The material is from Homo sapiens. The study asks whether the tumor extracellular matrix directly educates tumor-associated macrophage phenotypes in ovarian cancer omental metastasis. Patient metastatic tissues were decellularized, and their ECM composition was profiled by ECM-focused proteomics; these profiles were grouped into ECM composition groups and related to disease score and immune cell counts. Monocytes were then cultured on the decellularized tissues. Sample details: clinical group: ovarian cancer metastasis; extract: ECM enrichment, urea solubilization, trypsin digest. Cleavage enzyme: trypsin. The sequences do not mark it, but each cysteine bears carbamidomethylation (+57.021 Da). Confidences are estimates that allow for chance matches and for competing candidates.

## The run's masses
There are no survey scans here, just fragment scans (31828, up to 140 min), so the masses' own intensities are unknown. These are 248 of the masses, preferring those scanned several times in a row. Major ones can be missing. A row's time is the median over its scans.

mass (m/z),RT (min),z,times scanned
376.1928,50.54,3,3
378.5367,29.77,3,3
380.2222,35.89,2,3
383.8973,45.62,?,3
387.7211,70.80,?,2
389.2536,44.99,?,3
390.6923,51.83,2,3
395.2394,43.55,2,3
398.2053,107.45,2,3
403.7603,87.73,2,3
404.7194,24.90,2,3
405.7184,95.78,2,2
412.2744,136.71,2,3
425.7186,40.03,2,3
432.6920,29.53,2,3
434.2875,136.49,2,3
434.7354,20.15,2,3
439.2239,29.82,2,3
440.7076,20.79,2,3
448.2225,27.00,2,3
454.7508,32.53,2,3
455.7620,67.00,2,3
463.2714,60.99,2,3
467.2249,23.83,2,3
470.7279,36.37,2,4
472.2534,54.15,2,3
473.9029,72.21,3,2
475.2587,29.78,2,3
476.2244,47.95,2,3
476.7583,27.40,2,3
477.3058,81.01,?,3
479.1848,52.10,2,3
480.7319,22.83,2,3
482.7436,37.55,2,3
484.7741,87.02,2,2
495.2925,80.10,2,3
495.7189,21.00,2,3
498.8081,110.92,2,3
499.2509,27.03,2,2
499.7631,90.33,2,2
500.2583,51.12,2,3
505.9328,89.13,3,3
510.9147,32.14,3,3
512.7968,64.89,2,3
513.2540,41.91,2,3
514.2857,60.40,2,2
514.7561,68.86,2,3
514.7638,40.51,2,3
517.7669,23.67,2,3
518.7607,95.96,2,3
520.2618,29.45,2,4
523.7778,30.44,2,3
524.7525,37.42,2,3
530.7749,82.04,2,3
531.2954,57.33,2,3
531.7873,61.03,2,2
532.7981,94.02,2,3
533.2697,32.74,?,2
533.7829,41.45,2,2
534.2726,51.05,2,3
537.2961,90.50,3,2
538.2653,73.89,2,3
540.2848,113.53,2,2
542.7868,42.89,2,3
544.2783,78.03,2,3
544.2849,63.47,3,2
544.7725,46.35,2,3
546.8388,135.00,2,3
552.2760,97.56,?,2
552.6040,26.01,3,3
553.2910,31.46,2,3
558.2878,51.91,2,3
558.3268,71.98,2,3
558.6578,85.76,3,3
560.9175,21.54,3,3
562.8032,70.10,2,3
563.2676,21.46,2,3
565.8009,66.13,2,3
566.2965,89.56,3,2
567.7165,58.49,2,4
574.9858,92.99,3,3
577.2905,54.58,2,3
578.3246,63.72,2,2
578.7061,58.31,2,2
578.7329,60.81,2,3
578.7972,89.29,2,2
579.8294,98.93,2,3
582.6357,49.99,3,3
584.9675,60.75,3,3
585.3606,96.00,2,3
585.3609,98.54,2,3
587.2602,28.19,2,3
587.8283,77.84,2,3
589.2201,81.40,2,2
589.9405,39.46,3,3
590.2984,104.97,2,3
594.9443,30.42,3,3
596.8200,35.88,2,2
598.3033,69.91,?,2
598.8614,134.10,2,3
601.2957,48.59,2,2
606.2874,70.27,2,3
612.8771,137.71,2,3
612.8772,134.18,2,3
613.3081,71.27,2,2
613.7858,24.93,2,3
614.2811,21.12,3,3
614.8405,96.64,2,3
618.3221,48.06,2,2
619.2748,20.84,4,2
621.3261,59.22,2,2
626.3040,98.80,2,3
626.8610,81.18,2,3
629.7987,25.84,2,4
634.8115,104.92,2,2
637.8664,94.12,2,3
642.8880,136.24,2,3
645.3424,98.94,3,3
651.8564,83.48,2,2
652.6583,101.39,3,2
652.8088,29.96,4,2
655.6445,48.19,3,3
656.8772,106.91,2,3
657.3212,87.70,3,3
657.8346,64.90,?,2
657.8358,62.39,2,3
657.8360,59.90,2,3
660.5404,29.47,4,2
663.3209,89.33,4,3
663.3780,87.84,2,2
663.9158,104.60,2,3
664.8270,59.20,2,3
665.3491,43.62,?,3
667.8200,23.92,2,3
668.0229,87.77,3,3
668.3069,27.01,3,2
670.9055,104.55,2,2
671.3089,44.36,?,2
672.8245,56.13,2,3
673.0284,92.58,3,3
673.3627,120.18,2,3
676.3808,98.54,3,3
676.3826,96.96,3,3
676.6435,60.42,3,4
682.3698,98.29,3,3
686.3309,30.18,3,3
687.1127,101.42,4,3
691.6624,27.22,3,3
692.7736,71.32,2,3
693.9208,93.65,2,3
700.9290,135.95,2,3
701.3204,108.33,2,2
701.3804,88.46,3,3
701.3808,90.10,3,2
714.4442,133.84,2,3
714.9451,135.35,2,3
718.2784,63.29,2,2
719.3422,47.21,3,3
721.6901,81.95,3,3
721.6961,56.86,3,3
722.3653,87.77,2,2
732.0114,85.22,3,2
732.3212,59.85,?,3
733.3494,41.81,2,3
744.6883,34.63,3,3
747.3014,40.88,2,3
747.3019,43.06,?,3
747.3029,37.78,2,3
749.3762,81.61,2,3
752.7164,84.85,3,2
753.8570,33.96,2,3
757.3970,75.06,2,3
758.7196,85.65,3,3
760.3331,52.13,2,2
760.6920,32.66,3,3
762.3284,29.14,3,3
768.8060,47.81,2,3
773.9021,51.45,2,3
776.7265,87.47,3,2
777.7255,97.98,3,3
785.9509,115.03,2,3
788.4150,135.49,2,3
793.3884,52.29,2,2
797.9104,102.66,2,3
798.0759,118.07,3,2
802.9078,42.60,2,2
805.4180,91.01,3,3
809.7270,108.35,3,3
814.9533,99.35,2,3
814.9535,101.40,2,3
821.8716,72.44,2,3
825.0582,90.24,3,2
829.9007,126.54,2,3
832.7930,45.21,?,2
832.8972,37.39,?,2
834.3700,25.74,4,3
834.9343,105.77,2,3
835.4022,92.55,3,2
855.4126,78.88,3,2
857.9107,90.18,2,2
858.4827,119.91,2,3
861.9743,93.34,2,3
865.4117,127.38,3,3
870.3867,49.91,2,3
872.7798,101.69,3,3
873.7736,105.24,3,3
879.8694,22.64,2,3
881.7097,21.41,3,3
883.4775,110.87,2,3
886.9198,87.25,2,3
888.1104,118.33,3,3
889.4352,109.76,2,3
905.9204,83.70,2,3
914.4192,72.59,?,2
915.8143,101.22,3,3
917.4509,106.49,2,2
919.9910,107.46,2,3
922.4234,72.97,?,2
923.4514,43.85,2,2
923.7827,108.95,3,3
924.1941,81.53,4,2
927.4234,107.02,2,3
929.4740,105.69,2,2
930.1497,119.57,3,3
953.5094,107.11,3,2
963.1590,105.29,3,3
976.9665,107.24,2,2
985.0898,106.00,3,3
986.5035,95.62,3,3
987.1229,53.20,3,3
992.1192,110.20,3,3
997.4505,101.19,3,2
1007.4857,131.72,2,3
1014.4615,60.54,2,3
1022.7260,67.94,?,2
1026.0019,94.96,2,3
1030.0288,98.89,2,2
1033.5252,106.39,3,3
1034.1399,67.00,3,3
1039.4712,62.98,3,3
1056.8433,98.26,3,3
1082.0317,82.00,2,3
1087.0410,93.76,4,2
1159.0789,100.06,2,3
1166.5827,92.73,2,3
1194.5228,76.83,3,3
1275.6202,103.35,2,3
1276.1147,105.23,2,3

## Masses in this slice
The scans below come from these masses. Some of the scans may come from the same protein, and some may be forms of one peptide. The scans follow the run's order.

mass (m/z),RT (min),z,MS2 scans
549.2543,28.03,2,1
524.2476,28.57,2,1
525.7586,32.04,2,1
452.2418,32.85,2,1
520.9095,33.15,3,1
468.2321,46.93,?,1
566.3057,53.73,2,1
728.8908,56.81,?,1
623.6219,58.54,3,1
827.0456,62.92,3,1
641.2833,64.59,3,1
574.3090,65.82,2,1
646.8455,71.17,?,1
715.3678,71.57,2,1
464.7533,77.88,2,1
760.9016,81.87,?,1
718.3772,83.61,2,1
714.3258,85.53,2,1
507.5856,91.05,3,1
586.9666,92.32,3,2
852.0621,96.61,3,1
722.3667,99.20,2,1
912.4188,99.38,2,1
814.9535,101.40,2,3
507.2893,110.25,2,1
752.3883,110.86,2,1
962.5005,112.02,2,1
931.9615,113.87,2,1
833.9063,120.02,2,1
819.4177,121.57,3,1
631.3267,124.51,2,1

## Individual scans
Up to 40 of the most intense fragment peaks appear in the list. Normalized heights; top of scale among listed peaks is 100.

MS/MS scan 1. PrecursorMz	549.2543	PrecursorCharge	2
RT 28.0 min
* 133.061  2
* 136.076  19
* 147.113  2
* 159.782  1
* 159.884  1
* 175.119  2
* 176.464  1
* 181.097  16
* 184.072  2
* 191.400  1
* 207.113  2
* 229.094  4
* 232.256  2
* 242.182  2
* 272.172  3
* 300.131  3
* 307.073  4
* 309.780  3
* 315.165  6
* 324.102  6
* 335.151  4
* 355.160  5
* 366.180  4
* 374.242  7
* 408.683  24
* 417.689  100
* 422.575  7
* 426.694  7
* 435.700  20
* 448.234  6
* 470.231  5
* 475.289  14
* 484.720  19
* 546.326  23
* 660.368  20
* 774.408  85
Matched peaks:
147.11: y1
374.24: y3
475.29: y4
546.33: y5
660.37: y6
774.41: y7
324.10: b2
229.09: int. NN
300.13: int. NNA
136.08: immonium Y
Peptide call: YCNNATNLK
Confidence: 0.99

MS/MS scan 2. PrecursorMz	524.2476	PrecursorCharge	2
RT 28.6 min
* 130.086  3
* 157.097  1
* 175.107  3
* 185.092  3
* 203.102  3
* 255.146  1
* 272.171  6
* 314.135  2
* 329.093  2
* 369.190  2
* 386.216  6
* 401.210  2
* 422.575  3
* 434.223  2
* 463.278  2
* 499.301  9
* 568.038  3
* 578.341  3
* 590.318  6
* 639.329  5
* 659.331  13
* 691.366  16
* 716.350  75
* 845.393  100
Matched peaks:
272.17: y2
386.22: y3
499.30: y4
659.33: y5
716.35: y6
845.39: y7
203.10: b2
255.15: y2-NH3
369.19: y3-NH3
185.09: b2-H2O
314.14: b3-H2O
175.11: a2
Peptide call: TTEGCLNPR
Confidence: 0.99

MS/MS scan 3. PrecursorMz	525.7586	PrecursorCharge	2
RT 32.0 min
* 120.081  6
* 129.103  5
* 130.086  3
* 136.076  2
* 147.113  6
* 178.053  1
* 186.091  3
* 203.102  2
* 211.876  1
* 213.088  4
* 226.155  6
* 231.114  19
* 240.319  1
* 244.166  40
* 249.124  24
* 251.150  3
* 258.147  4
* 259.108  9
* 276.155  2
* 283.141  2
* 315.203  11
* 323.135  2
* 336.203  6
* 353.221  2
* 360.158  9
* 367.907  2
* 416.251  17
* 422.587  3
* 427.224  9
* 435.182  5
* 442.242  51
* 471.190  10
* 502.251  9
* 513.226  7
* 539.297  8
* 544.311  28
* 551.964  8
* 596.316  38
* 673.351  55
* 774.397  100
Matched peaks:
147.11: y1
244.17: y2
315.20: y3
416.25: y4
544.31: y5
673.35: y6
774.40: y7
129.10: y1-H2O
130.09: y1-NH3
226.16: y2-H2O
259.11: b2-H2O
360.16: b3-H2O
249.12: a2
120.08: immonium F
Peptide call: EFTEQTAPK
Confidence: 0.99

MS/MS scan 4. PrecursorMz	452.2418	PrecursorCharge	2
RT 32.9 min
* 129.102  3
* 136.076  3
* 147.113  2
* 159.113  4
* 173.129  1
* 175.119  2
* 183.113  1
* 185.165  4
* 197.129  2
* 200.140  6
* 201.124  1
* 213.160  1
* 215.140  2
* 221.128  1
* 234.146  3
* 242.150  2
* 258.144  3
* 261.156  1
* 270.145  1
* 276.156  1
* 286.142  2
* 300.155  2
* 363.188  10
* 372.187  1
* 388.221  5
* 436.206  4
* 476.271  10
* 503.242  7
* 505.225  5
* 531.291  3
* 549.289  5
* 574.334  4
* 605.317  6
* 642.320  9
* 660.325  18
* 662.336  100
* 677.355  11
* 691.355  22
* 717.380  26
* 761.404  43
Matched peaks:
147.11: y1
276.16: y2
363.19: y3
476.27: y4
605.32: y5
662.34: y6
761.40: y7
242.15: b3
129.10: y1-H2O
258.14: y2-H2O
173.13: int. LS-CO
183.11: int. LS-H2O
201.12: int. LS
286.14: int. VGE
300.16: int. GEL
Peptide call: AAVGELSEK
Confidence: 0.99

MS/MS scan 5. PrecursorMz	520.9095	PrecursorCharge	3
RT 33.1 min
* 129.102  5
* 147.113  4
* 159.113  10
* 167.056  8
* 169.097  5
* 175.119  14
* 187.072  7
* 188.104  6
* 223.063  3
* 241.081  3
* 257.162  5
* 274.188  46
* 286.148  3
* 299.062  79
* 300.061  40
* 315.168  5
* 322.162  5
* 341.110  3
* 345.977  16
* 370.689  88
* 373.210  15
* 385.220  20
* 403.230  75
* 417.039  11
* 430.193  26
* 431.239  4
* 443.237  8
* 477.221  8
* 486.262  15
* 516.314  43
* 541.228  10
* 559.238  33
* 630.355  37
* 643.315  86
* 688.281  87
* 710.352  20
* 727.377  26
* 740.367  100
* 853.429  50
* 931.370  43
Matched peaks:
175.12: y1
274.19: y2
403.23: y3
516.31: y4
630.36: y5
315.17: b3
430.19: b4
559.24: b5
688.28: b6
931.37: b8
257.16: y2-NH3
385.22: y3-H2O
727.38: y6-NH3
169.10: b2-NH3
541.23: b5-H2O
187.07: int. GE
Peptide call: KGEDEEENNLEVR
Confidence: 0.99

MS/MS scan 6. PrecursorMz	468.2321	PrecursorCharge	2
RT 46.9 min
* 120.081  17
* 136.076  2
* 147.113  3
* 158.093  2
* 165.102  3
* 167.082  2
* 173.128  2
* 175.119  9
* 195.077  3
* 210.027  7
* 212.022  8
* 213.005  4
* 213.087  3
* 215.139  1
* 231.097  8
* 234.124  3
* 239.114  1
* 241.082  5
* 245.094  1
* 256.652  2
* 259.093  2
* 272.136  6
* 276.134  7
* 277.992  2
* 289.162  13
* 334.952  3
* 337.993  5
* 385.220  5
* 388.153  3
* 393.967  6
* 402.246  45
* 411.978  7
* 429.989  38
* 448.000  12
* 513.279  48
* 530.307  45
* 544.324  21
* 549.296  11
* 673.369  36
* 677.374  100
Matched peaks:
175.12: y1
289.16: y2
402.25: y3
530.31: y4
677.37: y5
259.09: b2
158.09: y1-NH3
272.14: y2-NH3
385.22: y3-NH3
513.28: y4-NH3
241.08: b2-H2O
388.15: b3-H2O
231.10: a2
276.13: int. FQ
120.08: immonium F
Peptide call: EEFQLNR
Confidence: 0.99

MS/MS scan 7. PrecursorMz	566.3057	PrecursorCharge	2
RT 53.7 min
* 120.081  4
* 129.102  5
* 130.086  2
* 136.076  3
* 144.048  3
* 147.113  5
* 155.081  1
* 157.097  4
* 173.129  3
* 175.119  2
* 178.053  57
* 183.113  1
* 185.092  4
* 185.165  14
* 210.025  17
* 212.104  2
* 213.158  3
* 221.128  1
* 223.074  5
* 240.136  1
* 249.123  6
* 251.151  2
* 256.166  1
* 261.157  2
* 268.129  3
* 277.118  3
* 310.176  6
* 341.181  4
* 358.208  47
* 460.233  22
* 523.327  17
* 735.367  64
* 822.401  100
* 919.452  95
Matched peaks:
147.11: y1
261.16: y2
358.21: y3
735.37: y6
822.40: y7
919.45: y8
460.23: y8^2
213.16: b2
129.10: y1-H2O
130.09: y1-NH3
341.18: y3-NH3
185.17: a2
157.10: int. PS-CO
185.09: int. PS
212.10: int. PN
221.13: int. TF-CO
249.12: int. TF
277.12: int. FE
120.08: immonium F
Peptide call: LVPSTFEPNK
Confidence: 0.99

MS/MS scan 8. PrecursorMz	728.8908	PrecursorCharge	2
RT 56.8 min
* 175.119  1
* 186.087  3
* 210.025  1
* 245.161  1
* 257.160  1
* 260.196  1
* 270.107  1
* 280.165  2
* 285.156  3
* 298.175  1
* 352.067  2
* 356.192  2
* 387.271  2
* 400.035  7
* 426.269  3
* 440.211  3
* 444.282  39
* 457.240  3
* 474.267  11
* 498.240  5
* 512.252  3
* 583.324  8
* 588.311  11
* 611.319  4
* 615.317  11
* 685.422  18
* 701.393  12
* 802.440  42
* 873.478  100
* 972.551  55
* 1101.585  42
Matched peaks:
175.12: y1
474.27: y4
588.31: y5
701.39: y6
802.44: y7
873.48: y8
972.55: y9
1101.59: y10
356.19: b4
457.24: y4-NH3
186.09: int. GQ
Peptide call: LGGQEVATLNPTTR
Confidence: 0.99

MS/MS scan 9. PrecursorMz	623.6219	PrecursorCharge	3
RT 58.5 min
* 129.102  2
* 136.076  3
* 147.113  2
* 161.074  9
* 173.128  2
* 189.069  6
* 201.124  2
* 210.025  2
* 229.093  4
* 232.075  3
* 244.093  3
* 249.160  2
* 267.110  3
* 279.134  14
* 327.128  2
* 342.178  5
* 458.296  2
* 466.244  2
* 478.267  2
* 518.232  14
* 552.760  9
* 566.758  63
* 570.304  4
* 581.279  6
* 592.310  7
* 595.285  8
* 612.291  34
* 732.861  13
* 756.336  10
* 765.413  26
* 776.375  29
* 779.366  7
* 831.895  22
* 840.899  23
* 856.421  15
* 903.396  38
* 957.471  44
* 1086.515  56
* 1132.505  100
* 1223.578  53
Matched peaks:
147.11: y1
478.27: y4
592.31: y5
856.42: y7
957.47: y8
1086.52: y9
1223.58: y10
612.29: y10^2
732.86: y13^2
776.38: y14^2
840.90: y15^2
189.07: b2
129.10: y1-H2O
831.90: y15-H2O^2
161.07: a2
173.13: int. SI-CO
201.12: int. SI
267.11: int. HE
136.08: immonium Y
Peptide call: GMESAGIHETTYNSIMK
Confidence: 0.99

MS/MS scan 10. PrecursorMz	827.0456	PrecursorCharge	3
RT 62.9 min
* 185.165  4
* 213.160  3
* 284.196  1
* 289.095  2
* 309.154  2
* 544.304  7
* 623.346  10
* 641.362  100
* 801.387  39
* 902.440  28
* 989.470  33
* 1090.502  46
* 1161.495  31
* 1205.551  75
Matched peaks:
544.30: y5
641.36: y6
801.39: y7
902.44: y8
989.47: y9
1090.50: y10
1205.55: y11
213.16: b2
284.20: b3
1161.50: b11
623.35: y6-H2O
185.17: a2
289.10: int. CQ
309.15: int. PPN
Peptide call: IVAGSCVDCQALN(deam)TSTCPPNSVK
Confidence: 0.90

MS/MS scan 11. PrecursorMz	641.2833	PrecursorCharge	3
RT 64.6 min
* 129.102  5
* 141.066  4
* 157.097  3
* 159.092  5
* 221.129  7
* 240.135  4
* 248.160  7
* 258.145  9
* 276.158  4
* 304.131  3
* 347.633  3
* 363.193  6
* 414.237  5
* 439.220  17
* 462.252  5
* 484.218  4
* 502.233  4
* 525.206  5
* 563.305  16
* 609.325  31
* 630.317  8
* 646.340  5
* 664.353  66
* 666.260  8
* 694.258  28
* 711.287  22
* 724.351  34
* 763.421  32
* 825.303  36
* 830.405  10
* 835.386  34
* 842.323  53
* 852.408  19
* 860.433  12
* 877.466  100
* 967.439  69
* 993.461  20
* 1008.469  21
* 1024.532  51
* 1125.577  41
Matched peaks:
276.16: y2
439.22: y3
609.33: y5
724.35: y6
852.41: y7
967.44: y8
484.22: y8^2
711.29: b6
842.32: b7
129.10: y1-H2O
258.15: y2-H2O
835.39: y7-NH3
694.26: b6-NH3
347.63: b6-NH3^2
825.30: b7-NH3
159.09: immonium W
Peptide call: WNGHTDMIDQDGLYEK
Confidence: 0.99

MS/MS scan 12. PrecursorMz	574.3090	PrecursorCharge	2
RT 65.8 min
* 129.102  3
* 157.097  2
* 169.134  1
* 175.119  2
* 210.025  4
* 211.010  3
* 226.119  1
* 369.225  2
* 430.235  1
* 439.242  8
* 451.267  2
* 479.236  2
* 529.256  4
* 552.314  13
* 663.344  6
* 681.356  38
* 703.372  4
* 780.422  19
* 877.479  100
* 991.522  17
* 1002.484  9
Matched peaks:
175.12: y1
451.27: y3
552.31: y4
681.36: y5
780.42: y6
877.48: y7
439.24: y7^2
991.52: y8
157.10: b2
663.34: y5-H2O
430.24: y7-H2O^2
129.10: a2
Peptide call: GVNPVETYIR
Confidence: 0.99

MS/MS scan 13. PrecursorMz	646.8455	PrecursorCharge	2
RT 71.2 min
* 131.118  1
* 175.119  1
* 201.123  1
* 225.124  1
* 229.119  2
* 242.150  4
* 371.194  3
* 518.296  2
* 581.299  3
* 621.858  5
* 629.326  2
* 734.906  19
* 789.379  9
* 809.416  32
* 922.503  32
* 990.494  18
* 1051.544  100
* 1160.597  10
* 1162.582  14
Matched peaks:
175.12: y1
518.30: y4
809.42: y6
922.50: y7
1051.54: y8
242.15: b2
371.19: b3
1162.58: y9-NH3
581.30: y9-H2O^2
225.12: b2-NH3
629.33: b5-H2O
Peptide call: LQEIYQELTR
Confidence: 0.99

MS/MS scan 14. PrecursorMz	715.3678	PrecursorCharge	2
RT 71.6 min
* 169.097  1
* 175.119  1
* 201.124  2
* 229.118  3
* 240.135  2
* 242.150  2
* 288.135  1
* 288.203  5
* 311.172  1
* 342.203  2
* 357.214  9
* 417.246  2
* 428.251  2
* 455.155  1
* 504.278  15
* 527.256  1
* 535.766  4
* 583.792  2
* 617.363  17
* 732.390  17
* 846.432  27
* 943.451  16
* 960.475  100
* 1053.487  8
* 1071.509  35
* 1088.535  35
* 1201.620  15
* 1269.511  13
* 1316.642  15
Matched peaks:
175.12: y1
288.20: y2
417.25: y3
504.28: y4
617.36: y5
732.39: y6
846.43: y7
960.48: y8
1088.54: y9
1201.62: y10
1316.64: y11
229.12: b2
342.20: b3
943.45: y8-NH3
1071.51: y9-NH3
535.77: y9-H2O^2
201.12: a2
242.15: int. LQ
Peptide call: LDLQNNDISELR
Confidence: 0.99

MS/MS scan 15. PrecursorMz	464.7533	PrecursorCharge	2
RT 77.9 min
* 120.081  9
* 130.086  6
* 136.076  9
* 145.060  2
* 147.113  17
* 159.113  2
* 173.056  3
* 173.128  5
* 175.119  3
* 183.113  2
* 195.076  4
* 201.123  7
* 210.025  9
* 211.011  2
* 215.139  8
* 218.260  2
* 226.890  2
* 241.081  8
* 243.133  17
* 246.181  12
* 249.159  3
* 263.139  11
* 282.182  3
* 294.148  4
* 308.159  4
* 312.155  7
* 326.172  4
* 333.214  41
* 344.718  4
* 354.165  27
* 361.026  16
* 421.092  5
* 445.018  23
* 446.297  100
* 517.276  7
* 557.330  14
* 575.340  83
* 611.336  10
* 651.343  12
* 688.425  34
Matched peaks:
147.11: y1
246.18: y2
333.21: y3
446.30: y4
575.34: y5
688.43: y6
344.72: y6^2
241.08: b2
354.17: b3
130.09: y1-NH3
215.14: y4-NH3^2
557.33: y5-H2O
326.17: a3
173.13: int. LS-CO
183.11: int. LS-H2O
201.12: int. LS
243.13: int. EL
Peptide call: (pyro)-QELELSVK
Confidence: 0.99

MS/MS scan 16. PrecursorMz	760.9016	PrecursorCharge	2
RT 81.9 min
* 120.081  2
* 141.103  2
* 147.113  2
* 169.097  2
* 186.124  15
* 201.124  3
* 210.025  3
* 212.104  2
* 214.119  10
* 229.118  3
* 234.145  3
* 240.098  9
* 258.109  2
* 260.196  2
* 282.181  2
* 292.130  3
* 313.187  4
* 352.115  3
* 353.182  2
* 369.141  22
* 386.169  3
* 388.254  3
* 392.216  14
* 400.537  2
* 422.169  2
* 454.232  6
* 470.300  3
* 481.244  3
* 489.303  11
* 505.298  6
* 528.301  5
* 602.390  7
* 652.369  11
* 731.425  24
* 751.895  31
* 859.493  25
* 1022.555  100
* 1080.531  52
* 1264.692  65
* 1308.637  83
Matched peaks:
147.11: y1
260.20: y2
388.25: y3
489.30: y4
602.39: y5
731.43: y6
859.49: y7
1022.56: y8
1264.69: y10
386.17: b3
240.10: b2-NH3
369.14: b3-NH3
481.24: b4-H2O
751.90: p-H2O^2
258.11: int. QE
292.13: int. YQ
Peptide call: QQEIYQELTQLK
Confidence: 0.99

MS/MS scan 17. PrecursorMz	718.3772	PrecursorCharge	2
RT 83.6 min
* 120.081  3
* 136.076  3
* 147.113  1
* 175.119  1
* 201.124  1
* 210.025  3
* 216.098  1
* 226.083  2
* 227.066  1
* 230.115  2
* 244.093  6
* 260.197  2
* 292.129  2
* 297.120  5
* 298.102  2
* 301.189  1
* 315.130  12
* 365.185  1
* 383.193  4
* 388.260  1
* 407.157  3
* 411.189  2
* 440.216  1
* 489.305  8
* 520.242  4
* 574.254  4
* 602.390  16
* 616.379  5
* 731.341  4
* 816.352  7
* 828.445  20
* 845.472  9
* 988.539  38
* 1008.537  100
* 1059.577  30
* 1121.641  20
Matched peaks:
147.11: y1
260.20: y2
388.26: y3
489.31: y4
602.39: y5
845.47: y7
1008.54: y8
244.09: b2
315.13: b3
828.45: y7-NH3
226.08: b2-H2O
227.07: b2-NH3
297.12: b3-H2O
298.10: b3-NH3
411.19: b4-NH3
574.25: b5-NH3
816.35: b7-H2O
216.10: a2
230.12: int. TQ
292.13: int. YQ
407.16: int. YQN(deam)
520.24: int. IYQN(deam)
136.08: immonium Y
Peptide call: QDAIYQN(deam)LTQLK
Confidence: 0.95

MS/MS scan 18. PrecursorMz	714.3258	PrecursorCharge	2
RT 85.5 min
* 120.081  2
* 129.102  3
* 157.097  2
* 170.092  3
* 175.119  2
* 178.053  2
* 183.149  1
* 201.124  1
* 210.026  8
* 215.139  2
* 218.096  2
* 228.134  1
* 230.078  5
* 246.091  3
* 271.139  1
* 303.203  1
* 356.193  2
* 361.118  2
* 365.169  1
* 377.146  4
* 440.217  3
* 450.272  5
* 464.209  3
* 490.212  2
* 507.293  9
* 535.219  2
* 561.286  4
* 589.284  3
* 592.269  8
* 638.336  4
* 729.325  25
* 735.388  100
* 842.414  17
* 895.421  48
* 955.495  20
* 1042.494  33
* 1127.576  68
Matched peaks:
303.20: y3
450.27: y4
507.29: y5
638.34: y6
735.39: y7
895.42: y8
1042.49: y9
157.10: b2
271.14: b3
129.10: a2
230.08: int. ND
377.15: int. NDF
490.21: int. PMGFG
589.28: int. PMGFGV
120.08: immonium F
Peptide call: GVNDFCPMGFGVK
Confidence: 0.99

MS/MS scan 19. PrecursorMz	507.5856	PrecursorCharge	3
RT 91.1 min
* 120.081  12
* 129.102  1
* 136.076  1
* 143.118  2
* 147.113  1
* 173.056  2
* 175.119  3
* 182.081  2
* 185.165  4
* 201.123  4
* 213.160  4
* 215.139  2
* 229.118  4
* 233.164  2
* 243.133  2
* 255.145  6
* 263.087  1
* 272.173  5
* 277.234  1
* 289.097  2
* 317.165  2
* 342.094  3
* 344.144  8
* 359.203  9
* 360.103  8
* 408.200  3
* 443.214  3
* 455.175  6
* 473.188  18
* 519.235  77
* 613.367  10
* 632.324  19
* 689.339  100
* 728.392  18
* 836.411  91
Matched peaks:
175.12: y1
272.17: y2
359.20: y3
519.24: y4
632.32: y5
689.34: y6
836.41: y7
243.13: b2
473.19: b4
255.15: y2-NH3
455.18: b4-H2O
215.14: a2
185.17: int. LV-CO
201.12: int. DL-CO
213.16: int. LV
229.12: int. DL
342.09: int. EDD-H2O
344.14: int. DDL
360.10: int. EDD
443.21: int. DDLV
120.08: immonium F
Peptide call: IEDDLVFGICSPR
Confidence: 0.99

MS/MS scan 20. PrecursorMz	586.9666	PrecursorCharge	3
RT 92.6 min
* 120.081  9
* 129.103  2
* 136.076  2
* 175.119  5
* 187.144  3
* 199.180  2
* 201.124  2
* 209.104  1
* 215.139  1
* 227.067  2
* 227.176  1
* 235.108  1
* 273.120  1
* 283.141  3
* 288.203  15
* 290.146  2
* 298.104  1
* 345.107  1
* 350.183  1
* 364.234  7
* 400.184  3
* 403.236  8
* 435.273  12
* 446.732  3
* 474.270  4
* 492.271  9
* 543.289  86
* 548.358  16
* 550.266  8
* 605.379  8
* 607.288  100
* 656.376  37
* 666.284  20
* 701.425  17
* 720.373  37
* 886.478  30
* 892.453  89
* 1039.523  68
Matched peaks:
175.12: y1
290.15: y2
550.27: y4
607.29: y5
720.37: y6
227.18: b2
364.23: b3
435.27: b4
548.36: b5
605.38: b6
892.45: b9
446.73: b9^2
1039.52: b10
273.12: y2-NH3
543.29: y5-CH4SO
656.38: y6-CH4SO
199.18: a2
209.10: int. HA
345.11: int. GGDD
120.08: immonium F
Peptide call: LLHALGGDDFLGM(ox)LN(deam)R
Confidence: 0.99

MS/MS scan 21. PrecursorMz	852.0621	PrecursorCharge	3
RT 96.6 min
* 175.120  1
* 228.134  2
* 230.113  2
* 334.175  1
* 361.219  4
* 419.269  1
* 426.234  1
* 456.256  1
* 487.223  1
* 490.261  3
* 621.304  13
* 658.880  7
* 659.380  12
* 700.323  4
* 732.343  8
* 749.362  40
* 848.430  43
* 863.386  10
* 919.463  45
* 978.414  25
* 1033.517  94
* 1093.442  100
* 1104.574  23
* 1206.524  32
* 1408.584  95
Matched peaks:
175.12: y1
361.22: y3
490.26: y4
621.30: y5
749.36: y6
848.43: y7
919.46: y8
1033.52: y9
456.26: b4
700.32: b6
863.39: b7
978.41: b8
1093.44: b9
1206.52: b10
1408.58: b12
228.13: int. LN
Peptide call: DALRDEYDDLSDLNAVQMESVR
Confidence: 0.99

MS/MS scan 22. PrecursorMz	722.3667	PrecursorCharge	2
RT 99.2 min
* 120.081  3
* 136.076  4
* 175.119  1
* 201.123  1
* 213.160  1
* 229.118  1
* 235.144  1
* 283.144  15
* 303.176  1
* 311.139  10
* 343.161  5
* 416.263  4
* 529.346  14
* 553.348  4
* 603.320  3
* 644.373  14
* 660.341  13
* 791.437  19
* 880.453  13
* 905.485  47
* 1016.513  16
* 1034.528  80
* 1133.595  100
Matched peaks:
175.12: y1
303.18: y2
416.26: y3
529.35: y4
644.37: y5
791.44: y6
905.49: y7
1034.53: y8
1133.60: y9
311.14: b2
1016.51: y8-H2O
283.14: a2
201.12: int. VE-CO
229.12: int. VE
343.16: int. VEN
120.08: immonium F
136.08: immonium Y
Peptide call: FYVENFDILQR
Confidence: 0.99

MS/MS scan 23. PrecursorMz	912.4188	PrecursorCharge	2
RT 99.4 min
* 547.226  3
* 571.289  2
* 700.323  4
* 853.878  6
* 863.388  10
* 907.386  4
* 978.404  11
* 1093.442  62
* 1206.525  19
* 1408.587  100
Relative to scan 21, the neutral mass is about 730.34 Da lighter. Shared peaks include scan 21's b6, b7, b9, b10 and b12.
Matched peaks:
571.29: b5
700.32: b6
863.39: b7
1093.44: b9
547.23: b9^2
1206.53: b10
1408.59: b12
853.88: b15^2
Peptide call: DALRDEYDDLSDLNAV
Confidence: 0.99

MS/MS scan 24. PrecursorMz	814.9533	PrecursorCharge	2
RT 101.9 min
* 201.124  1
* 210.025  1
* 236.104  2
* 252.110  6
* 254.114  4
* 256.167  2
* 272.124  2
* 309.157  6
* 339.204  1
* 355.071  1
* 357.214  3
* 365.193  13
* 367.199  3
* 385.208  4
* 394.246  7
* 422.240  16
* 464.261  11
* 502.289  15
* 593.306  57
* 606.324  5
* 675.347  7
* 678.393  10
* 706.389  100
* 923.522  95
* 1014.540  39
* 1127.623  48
Matched peaks:
502.29: y5
923.52: y9
252.11: b2
365.19: b3
464.26: b4
593.31: b5
706.39: b6
1014.54: b9
1127.62: b10
678.39: a6
201.12: int. SL
254.11: int. PSS-H2O
272.12: int. PSS
309.16: int. PPN
385.21: int. LPSS
422.24: int. IPPN
606.32: int. PPNLPS
Peptide call: NHLVEIPPNLPSSLV
Confidence: 0.99

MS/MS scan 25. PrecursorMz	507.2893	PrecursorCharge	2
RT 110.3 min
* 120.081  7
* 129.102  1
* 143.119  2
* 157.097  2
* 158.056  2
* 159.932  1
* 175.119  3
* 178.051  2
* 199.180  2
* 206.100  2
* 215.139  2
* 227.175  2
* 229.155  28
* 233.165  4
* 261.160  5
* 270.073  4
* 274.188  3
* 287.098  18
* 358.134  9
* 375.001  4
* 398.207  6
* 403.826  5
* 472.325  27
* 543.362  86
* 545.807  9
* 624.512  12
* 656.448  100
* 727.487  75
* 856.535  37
Matched peaks:
175.12: y1
472.33: y4
543.36: y5
656.45: y6
727.49: y7
856.54: y8
158.06: b1
287.10: b2
358.13: b3
270.07: b2-NH3
199.18: int. LL-CO
227.18: int. LL
Peptide call: (carb)-NEALAALLR
Confidence: 0.85
Other possibilities: something unlisted (confidence 0.15)

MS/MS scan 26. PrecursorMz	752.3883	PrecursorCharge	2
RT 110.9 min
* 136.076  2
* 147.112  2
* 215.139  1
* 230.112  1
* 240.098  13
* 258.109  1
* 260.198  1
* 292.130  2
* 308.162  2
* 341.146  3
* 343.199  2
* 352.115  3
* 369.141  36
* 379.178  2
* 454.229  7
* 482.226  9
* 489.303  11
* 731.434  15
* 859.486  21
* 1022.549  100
Relative to scan 16, the neutral mass is about 17.03 Da lighter. The peaks in common include that scan's y1, y2, y4, y6, y7 and y8. Moved by the same mass: that scan's b3 to 369.14.
Matched peaks:
147.11: y1
260.20: y2
489.30: y4
731.43: y6
859.49: y7
1022.55: y8
240.10: b2
369.14: b3
482.23: b4
352.12: b3-NH3
341.15: a3
454.23: a4
215.14: int. LT
230.11: int. TQ
258.11: int. QE
292.13: int. YQ
343.20: int. LTQ
136.08: immonium Y
Peptide call: (pyro)-QQEIYQELTQLK
Confidence: 0.99

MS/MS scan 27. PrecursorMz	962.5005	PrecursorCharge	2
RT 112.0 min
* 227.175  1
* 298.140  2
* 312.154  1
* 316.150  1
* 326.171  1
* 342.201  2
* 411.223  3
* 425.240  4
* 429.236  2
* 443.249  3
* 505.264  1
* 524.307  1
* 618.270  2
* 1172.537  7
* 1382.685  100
Matched peaks:
505.26: y5
1172.54: y10
1382.69: y12
227.18: b2
342.20: b3
443.25: b4
316.15: y3-NH3
425.24: b4-H2O
524.31: b5-H2O
326.17: int. PLD
429.24: int. LDTV
Peptide call: LLDTVPLDYEFLATEGK
Confidence: 0.90

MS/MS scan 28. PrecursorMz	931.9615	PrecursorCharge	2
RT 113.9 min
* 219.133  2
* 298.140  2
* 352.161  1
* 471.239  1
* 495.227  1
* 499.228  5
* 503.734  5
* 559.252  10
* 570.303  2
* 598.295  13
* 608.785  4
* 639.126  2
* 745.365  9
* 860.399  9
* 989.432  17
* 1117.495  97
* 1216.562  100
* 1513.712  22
Matched peaks:
219.13: y2
499.23: b4
598.30: b5
745.37: b6
860.40: b7
989.43: b8
495.23: b8^2
1117.50: b9
559.25: b9^2
1216.56: b10
608.79: b10^2
1513.71: b13-H2O
570.30: a5
352.16: int. VDH
Peptide call: FVDHVFDEQVIDSLTV
Confidence: 0.99

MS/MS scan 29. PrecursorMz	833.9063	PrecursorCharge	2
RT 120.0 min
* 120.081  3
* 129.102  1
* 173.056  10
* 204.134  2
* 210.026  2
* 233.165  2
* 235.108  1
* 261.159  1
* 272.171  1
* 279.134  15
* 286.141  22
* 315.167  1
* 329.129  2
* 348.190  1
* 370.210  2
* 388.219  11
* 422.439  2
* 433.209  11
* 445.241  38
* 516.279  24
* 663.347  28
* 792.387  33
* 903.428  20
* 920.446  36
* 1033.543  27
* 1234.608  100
Matched peaks:
204.13: y2
388.22: y4
445.24: y5
516.28: y6
663.35: y7
792.39: y8
920.45: y9
1234.61: y12
173.06: b1
286.14: b2
433.21: b3
129.10: y1-H2O
370.21: y4-H2O
903.43: y9-NH3
233.17: int. LF-CO
235.11: int. FS
261.16: int. LF
315.17: int. SNL
348.19: int. LFS
120.08: immonium F
Peptide call: (carb)-ELFSNLQEFAGPSGK
Confidence: 0.90

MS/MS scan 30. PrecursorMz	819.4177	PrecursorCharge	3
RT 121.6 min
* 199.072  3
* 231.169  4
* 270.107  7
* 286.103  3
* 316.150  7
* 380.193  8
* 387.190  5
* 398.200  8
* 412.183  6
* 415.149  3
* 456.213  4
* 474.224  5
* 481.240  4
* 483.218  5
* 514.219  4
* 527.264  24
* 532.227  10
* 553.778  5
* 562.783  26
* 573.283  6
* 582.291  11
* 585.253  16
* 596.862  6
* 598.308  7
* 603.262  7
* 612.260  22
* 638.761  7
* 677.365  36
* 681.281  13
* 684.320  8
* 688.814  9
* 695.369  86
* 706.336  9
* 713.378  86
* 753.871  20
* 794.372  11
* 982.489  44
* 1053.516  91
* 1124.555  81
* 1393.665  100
Matched peaks:
231.17: y2
398.20: b5
713.38: b8
982.49: b11
1053.52: b12
1124.56: b13
380.19: b5-H2O
481.24: b6-H2O
582.29: b7-H2O
695.37: b8-H2O
1393.67: b16-H2O
270.11: int. PDG
316.15: int. VES
412.18: int. PDGAA
483.22: int. PDGAAA
Peptide call: TGPAATTLPDGAAAESLVESSEVAVI
Confidence: 0.60
Other possibilities: something unlisted (confidence 0.40)

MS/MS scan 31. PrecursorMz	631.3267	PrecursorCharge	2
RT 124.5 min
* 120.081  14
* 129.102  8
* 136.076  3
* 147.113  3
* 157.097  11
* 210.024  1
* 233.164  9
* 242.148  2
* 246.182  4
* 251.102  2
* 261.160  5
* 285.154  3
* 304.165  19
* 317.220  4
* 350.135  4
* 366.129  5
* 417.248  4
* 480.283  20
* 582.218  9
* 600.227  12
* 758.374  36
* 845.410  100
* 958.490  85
Matched peaks:
147.11: y1
246.18: y2
317.22: y3
480.28: y4
758.37: y6
845.41: y7
958.49: y8
157.10: b1
304.17: b2
417.25: b3
129.10: a1
233.16: int. FL-CO
251.10: int. SY
261.16: int. FL
350.14: int. DYA
366.13: int. SYD
120.08: immonium F
136.08: immonium Y
Peptide call: (carb)-LFLSYDYAVK
Confidence: 0.85
Other possibilities: something unlisted (confidence 0.15)

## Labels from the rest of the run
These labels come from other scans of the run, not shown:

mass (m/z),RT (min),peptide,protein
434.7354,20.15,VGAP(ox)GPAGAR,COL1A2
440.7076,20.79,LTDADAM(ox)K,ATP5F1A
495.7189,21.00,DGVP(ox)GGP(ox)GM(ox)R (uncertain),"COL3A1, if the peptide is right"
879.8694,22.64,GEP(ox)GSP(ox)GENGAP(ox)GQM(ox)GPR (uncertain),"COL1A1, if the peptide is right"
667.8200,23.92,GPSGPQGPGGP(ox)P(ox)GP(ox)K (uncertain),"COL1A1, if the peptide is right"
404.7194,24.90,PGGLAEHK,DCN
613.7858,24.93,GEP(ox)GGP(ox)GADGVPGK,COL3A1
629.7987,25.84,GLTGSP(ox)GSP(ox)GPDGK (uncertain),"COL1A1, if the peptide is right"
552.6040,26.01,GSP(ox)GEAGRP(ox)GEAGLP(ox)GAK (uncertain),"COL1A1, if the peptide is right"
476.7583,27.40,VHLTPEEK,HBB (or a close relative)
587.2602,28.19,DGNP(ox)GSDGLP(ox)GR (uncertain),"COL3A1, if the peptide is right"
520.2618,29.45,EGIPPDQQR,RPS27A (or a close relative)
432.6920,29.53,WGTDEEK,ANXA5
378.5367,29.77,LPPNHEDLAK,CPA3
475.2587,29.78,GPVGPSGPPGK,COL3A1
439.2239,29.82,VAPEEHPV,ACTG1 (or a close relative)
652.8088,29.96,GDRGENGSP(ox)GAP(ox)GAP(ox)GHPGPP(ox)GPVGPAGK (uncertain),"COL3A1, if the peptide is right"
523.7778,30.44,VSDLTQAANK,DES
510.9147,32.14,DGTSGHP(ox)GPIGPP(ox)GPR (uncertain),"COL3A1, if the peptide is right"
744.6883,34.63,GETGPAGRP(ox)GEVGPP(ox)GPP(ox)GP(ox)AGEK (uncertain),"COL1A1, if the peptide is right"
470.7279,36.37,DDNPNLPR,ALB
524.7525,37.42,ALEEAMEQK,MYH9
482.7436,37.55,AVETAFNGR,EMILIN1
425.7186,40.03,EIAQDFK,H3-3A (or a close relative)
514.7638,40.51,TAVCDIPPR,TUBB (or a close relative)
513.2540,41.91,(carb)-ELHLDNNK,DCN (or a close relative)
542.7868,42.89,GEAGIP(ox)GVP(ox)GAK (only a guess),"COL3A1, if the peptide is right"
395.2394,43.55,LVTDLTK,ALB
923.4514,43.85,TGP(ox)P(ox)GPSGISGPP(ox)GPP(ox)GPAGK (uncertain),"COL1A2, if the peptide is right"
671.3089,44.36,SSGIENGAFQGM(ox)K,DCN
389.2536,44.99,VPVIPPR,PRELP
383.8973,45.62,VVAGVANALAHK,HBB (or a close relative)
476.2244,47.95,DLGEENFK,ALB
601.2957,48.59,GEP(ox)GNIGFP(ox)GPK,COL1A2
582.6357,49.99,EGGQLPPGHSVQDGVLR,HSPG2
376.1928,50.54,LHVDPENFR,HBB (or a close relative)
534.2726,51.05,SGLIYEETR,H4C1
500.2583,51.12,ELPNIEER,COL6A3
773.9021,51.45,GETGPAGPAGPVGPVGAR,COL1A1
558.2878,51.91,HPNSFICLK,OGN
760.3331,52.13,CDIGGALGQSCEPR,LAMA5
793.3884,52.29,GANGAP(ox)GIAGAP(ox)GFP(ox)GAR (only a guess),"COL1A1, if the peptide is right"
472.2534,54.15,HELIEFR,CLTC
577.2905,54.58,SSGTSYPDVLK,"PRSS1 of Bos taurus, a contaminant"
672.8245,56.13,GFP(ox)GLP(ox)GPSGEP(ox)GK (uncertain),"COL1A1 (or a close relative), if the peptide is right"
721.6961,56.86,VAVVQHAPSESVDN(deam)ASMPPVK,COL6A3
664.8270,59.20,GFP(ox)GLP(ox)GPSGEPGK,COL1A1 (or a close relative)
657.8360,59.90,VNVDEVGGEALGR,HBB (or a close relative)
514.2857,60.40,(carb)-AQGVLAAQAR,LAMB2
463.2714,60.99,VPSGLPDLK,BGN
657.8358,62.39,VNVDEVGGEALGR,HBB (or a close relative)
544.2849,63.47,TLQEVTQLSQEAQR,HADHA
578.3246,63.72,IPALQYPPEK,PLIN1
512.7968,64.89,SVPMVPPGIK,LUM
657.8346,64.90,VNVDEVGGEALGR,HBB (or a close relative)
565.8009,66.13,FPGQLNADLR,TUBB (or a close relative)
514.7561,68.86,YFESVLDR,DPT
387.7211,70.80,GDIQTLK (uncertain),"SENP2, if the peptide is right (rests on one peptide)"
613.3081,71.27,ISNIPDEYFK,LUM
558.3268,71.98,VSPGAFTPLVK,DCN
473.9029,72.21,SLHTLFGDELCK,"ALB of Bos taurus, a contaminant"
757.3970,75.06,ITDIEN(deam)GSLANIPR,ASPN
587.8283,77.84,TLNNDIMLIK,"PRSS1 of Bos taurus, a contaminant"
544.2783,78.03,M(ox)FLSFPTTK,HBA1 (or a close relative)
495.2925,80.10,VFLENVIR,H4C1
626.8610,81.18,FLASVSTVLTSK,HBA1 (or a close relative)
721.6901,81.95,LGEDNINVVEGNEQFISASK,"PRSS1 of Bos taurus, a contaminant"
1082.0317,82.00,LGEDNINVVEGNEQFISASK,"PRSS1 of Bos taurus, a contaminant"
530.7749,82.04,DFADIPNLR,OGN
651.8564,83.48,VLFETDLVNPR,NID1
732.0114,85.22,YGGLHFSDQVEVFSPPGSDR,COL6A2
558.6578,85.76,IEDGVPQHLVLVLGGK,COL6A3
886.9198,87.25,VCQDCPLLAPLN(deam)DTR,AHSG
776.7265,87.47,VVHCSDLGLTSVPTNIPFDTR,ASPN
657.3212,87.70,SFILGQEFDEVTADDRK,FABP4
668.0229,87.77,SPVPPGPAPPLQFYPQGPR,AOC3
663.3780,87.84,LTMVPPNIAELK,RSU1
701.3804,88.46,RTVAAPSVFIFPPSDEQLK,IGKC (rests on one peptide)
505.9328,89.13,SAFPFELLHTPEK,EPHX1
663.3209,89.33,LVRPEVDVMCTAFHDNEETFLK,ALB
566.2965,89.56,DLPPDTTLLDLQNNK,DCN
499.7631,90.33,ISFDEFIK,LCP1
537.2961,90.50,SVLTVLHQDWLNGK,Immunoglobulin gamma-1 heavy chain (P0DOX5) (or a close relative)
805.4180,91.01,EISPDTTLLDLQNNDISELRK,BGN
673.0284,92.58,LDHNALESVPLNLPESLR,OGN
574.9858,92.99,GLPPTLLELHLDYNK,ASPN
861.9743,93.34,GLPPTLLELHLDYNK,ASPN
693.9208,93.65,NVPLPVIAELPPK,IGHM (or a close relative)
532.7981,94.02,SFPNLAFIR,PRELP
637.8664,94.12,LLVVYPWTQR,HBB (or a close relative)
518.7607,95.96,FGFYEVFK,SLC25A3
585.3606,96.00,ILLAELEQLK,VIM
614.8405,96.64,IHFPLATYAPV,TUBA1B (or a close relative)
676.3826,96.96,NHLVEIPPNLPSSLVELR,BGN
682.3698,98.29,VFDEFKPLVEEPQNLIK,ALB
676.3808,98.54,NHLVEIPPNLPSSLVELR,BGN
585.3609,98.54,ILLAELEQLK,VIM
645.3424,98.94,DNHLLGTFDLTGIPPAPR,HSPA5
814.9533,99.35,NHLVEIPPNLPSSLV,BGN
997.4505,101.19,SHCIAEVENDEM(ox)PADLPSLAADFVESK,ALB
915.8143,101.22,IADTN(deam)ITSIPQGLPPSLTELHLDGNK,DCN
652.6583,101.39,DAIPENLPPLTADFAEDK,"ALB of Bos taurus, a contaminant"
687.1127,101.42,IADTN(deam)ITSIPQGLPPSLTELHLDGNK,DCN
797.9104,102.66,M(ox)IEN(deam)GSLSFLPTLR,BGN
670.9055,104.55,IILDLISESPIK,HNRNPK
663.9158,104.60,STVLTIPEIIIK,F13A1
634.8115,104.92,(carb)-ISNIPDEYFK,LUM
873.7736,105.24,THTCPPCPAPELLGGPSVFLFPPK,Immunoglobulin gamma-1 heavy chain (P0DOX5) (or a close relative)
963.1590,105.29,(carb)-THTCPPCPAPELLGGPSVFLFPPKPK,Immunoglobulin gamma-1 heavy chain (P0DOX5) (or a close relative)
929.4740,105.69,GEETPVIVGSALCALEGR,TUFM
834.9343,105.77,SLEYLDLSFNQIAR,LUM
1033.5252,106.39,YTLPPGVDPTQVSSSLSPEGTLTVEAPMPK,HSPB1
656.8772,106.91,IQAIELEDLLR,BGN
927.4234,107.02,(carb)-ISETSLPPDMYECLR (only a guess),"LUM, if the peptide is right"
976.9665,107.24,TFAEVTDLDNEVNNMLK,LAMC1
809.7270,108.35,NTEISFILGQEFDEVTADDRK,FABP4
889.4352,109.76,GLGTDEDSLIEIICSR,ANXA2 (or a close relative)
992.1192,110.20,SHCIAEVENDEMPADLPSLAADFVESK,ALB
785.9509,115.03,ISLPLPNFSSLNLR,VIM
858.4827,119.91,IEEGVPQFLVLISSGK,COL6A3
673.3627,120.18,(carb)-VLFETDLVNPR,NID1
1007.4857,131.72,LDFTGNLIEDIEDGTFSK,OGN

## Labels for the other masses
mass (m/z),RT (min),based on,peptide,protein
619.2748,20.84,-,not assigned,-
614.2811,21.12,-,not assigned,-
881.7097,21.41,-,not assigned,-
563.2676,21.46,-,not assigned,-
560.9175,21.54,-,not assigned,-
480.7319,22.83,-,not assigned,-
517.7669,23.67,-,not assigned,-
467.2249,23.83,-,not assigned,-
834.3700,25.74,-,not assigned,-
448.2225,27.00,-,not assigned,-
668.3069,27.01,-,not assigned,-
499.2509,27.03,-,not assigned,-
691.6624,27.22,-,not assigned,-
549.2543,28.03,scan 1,YCNNATNLK,CYBB
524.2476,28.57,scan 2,TTEGCLNPR,ITGB2
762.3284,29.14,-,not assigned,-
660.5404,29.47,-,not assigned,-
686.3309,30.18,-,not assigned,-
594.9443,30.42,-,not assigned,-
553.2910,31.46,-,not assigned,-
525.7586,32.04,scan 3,EFTEQTAPK,P4HB
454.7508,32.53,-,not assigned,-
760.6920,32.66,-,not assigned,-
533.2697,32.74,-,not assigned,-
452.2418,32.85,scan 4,AAVGELSEK,CD209 (or a close relative)
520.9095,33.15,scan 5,KGEDEEENNLEVR,RPN1
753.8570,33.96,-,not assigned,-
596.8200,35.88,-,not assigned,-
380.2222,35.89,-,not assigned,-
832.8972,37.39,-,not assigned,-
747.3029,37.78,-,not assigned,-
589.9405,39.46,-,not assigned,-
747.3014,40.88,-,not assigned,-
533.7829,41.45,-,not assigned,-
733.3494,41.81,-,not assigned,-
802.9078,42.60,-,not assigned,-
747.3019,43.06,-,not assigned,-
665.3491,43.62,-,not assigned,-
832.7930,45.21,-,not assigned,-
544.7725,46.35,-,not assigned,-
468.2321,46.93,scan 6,EEFQLNR,COL6A6 (or a close relative)
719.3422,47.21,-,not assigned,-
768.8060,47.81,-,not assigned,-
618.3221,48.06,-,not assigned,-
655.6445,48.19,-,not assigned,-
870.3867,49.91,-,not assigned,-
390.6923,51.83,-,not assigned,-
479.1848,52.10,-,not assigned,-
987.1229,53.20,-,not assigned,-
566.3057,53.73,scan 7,LVPSTFEPNK,CAPN2
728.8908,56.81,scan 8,LGGQEVATLNPTTR,STAB1
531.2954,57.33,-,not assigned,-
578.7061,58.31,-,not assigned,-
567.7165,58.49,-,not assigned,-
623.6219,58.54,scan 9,GMESAGIHETTYNSIMK,ACTA2 (or a close relative)
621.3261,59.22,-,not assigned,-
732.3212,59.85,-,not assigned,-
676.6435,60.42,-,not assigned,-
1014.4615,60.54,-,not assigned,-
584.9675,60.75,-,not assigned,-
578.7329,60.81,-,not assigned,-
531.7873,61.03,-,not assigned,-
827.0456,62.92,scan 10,IVAGSCVDCQALN(deam)TSTCPPNSVK,STAB1
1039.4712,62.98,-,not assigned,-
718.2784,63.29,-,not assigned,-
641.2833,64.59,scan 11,WNGHTDMIDQDGLYEK,PCYOX1
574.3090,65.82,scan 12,GVNPVETYIR,CRYZ
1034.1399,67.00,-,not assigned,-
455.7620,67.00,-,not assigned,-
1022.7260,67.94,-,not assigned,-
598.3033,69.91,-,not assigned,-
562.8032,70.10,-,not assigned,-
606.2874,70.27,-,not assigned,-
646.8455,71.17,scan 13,LQEIYQELTR,CD209 (or a close relative)
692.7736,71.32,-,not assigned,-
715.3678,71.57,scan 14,LDLQNNDISELR,BGN
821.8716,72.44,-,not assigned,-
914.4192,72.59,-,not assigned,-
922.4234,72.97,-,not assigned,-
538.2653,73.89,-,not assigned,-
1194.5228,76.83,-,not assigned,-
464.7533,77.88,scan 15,(pyro)-QELELSVK,UGP2
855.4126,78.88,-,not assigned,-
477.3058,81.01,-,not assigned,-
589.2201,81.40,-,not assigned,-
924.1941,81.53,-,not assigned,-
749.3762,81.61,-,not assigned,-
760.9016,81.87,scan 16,QQEIYQELTQLK,CD209
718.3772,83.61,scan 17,QDAIYQN(deam)LTQLK,CD209 (or a close relative)
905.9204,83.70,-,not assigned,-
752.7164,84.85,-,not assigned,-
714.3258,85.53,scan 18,GVNDFCPMGFGVK,BGN
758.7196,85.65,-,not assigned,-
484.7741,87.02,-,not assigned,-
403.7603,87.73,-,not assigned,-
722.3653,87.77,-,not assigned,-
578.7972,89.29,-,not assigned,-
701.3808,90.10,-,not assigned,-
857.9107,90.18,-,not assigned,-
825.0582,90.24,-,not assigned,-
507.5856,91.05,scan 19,IEDDLVFGICSPR,COL6A6
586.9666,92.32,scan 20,LLHALGGDDFLGM(ox)LN(deam)R,PCYOX1
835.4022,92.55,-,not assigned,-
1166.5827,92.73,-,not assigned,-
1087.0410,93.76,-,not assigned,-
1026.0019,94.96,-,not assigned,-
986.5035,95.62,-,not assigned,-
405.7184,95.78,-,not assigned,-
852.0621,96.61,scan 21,DALRDEYDDLSDLNAVQMESVR,PGRMC2
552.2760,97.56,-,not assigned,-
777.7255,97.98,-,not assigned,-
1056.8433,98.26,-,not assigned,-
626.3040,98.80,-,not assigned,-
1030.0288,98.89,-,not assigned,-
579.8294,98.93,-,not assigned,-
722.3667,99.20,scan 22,FYVENFDILQR,COL6A6
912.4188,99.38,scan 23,DALRDEYDDLSDLNAV,PGRMC2
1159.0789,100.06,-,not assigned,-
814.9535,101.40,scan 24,NHLVEIPPNLPSSLV,BGN
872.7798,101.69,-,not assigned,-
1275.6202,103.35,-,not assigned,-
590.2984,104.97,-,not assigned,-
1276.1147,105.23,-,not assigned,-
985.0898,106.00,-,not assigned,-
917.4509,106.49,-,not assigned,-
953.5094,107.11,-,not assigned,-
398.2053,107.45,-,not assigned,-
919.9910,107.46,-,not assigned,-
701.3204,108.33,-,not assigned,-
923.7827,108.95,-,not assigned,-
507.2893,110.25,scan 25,(carb)-NEALAALLR,PLS3
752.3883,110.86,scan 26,(pyro)-QQEIYQELTQLK,CD209
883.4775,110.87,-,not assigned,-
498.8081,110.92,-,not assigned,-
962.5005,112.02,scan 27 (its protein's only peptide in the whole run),LLDTVPLDYEFLATEGK,VSIG4 (rests on one peptide)
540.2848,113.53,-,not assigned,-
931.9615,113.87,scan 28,FVDHVFDEQVIDSLTV,RPN1
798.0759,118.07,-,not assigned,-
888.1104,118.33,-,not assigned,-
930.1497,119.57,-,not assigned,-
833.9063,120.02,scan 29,(carb)-ELFSNLQEFAGPSGK,TMT1A
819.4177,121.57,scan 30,TGPAATTLPDGAAAESLVESSEVAVI (uncertain),"P4HB, if the peptide is right"
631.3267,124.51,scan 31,(carb)-LFLSYDYAVK,PCYOX1
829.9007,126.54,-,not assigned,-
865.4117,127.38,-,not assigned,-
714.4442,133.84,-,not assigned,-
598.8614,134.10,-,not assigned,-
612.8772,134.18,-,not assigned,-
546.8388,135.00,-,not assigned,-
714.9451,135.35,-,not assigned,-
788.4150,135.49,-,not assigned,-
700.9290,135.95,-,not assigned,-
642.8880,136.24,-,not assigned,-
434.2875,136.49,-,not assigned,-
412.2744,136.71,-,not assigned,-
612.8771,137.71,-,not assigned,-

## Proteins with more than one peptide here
- Scans 4, 13, 16, 17 and 26: 4 peptides of CD209 antigen (CD209, Q9NNX6). These scans cover residues 74-94, 120-129 and 235-246 of its 404 residues. 3 of the peptides could also come from a close relative.
- Scans 5 and 28: 2 peptides of Dolichyl-diphosphooligosaccharide--protein glycosyltransferase subunit 1 (RPN1, P04843). These scans cover residues 89-101 and 355-370 of its 607 residues.
- Scans 6, 19 and 22: 3 peptides of Collagen alpha-6(VI) chain (COL6A6, A6NMZ7). These scans cover residues 672-678 and 776-799 of its 2263 residues. 1 of the peptides could also come from a close relative.
- Scans 8 and 10: 2 peptides of Stabilin-1 (STAB1, Q9NY15). These scans cover residues 661-683 and 1069-1082 of its 2570 residues.
- Scans 11, 20 and 31: 3 peptides of Prenylcysteine oxidase 1 (PCYOX1, Q9UHG3). These scans cover residues 182-197, 421-430 and 485-500 of its 505 residues.
- Scans 14, 18 and 24: 3 peptides of Biglycan (BGN, P21810). These scans cover residues 95-106, 148-162 and 316-328 of its 368 residues.
- Scans 21 and 23: 2 peptides of Membrane-associated progesterone receptor component 2 (PGRMC2, O15173). These scans cover residues 163-184 of its 223 residues.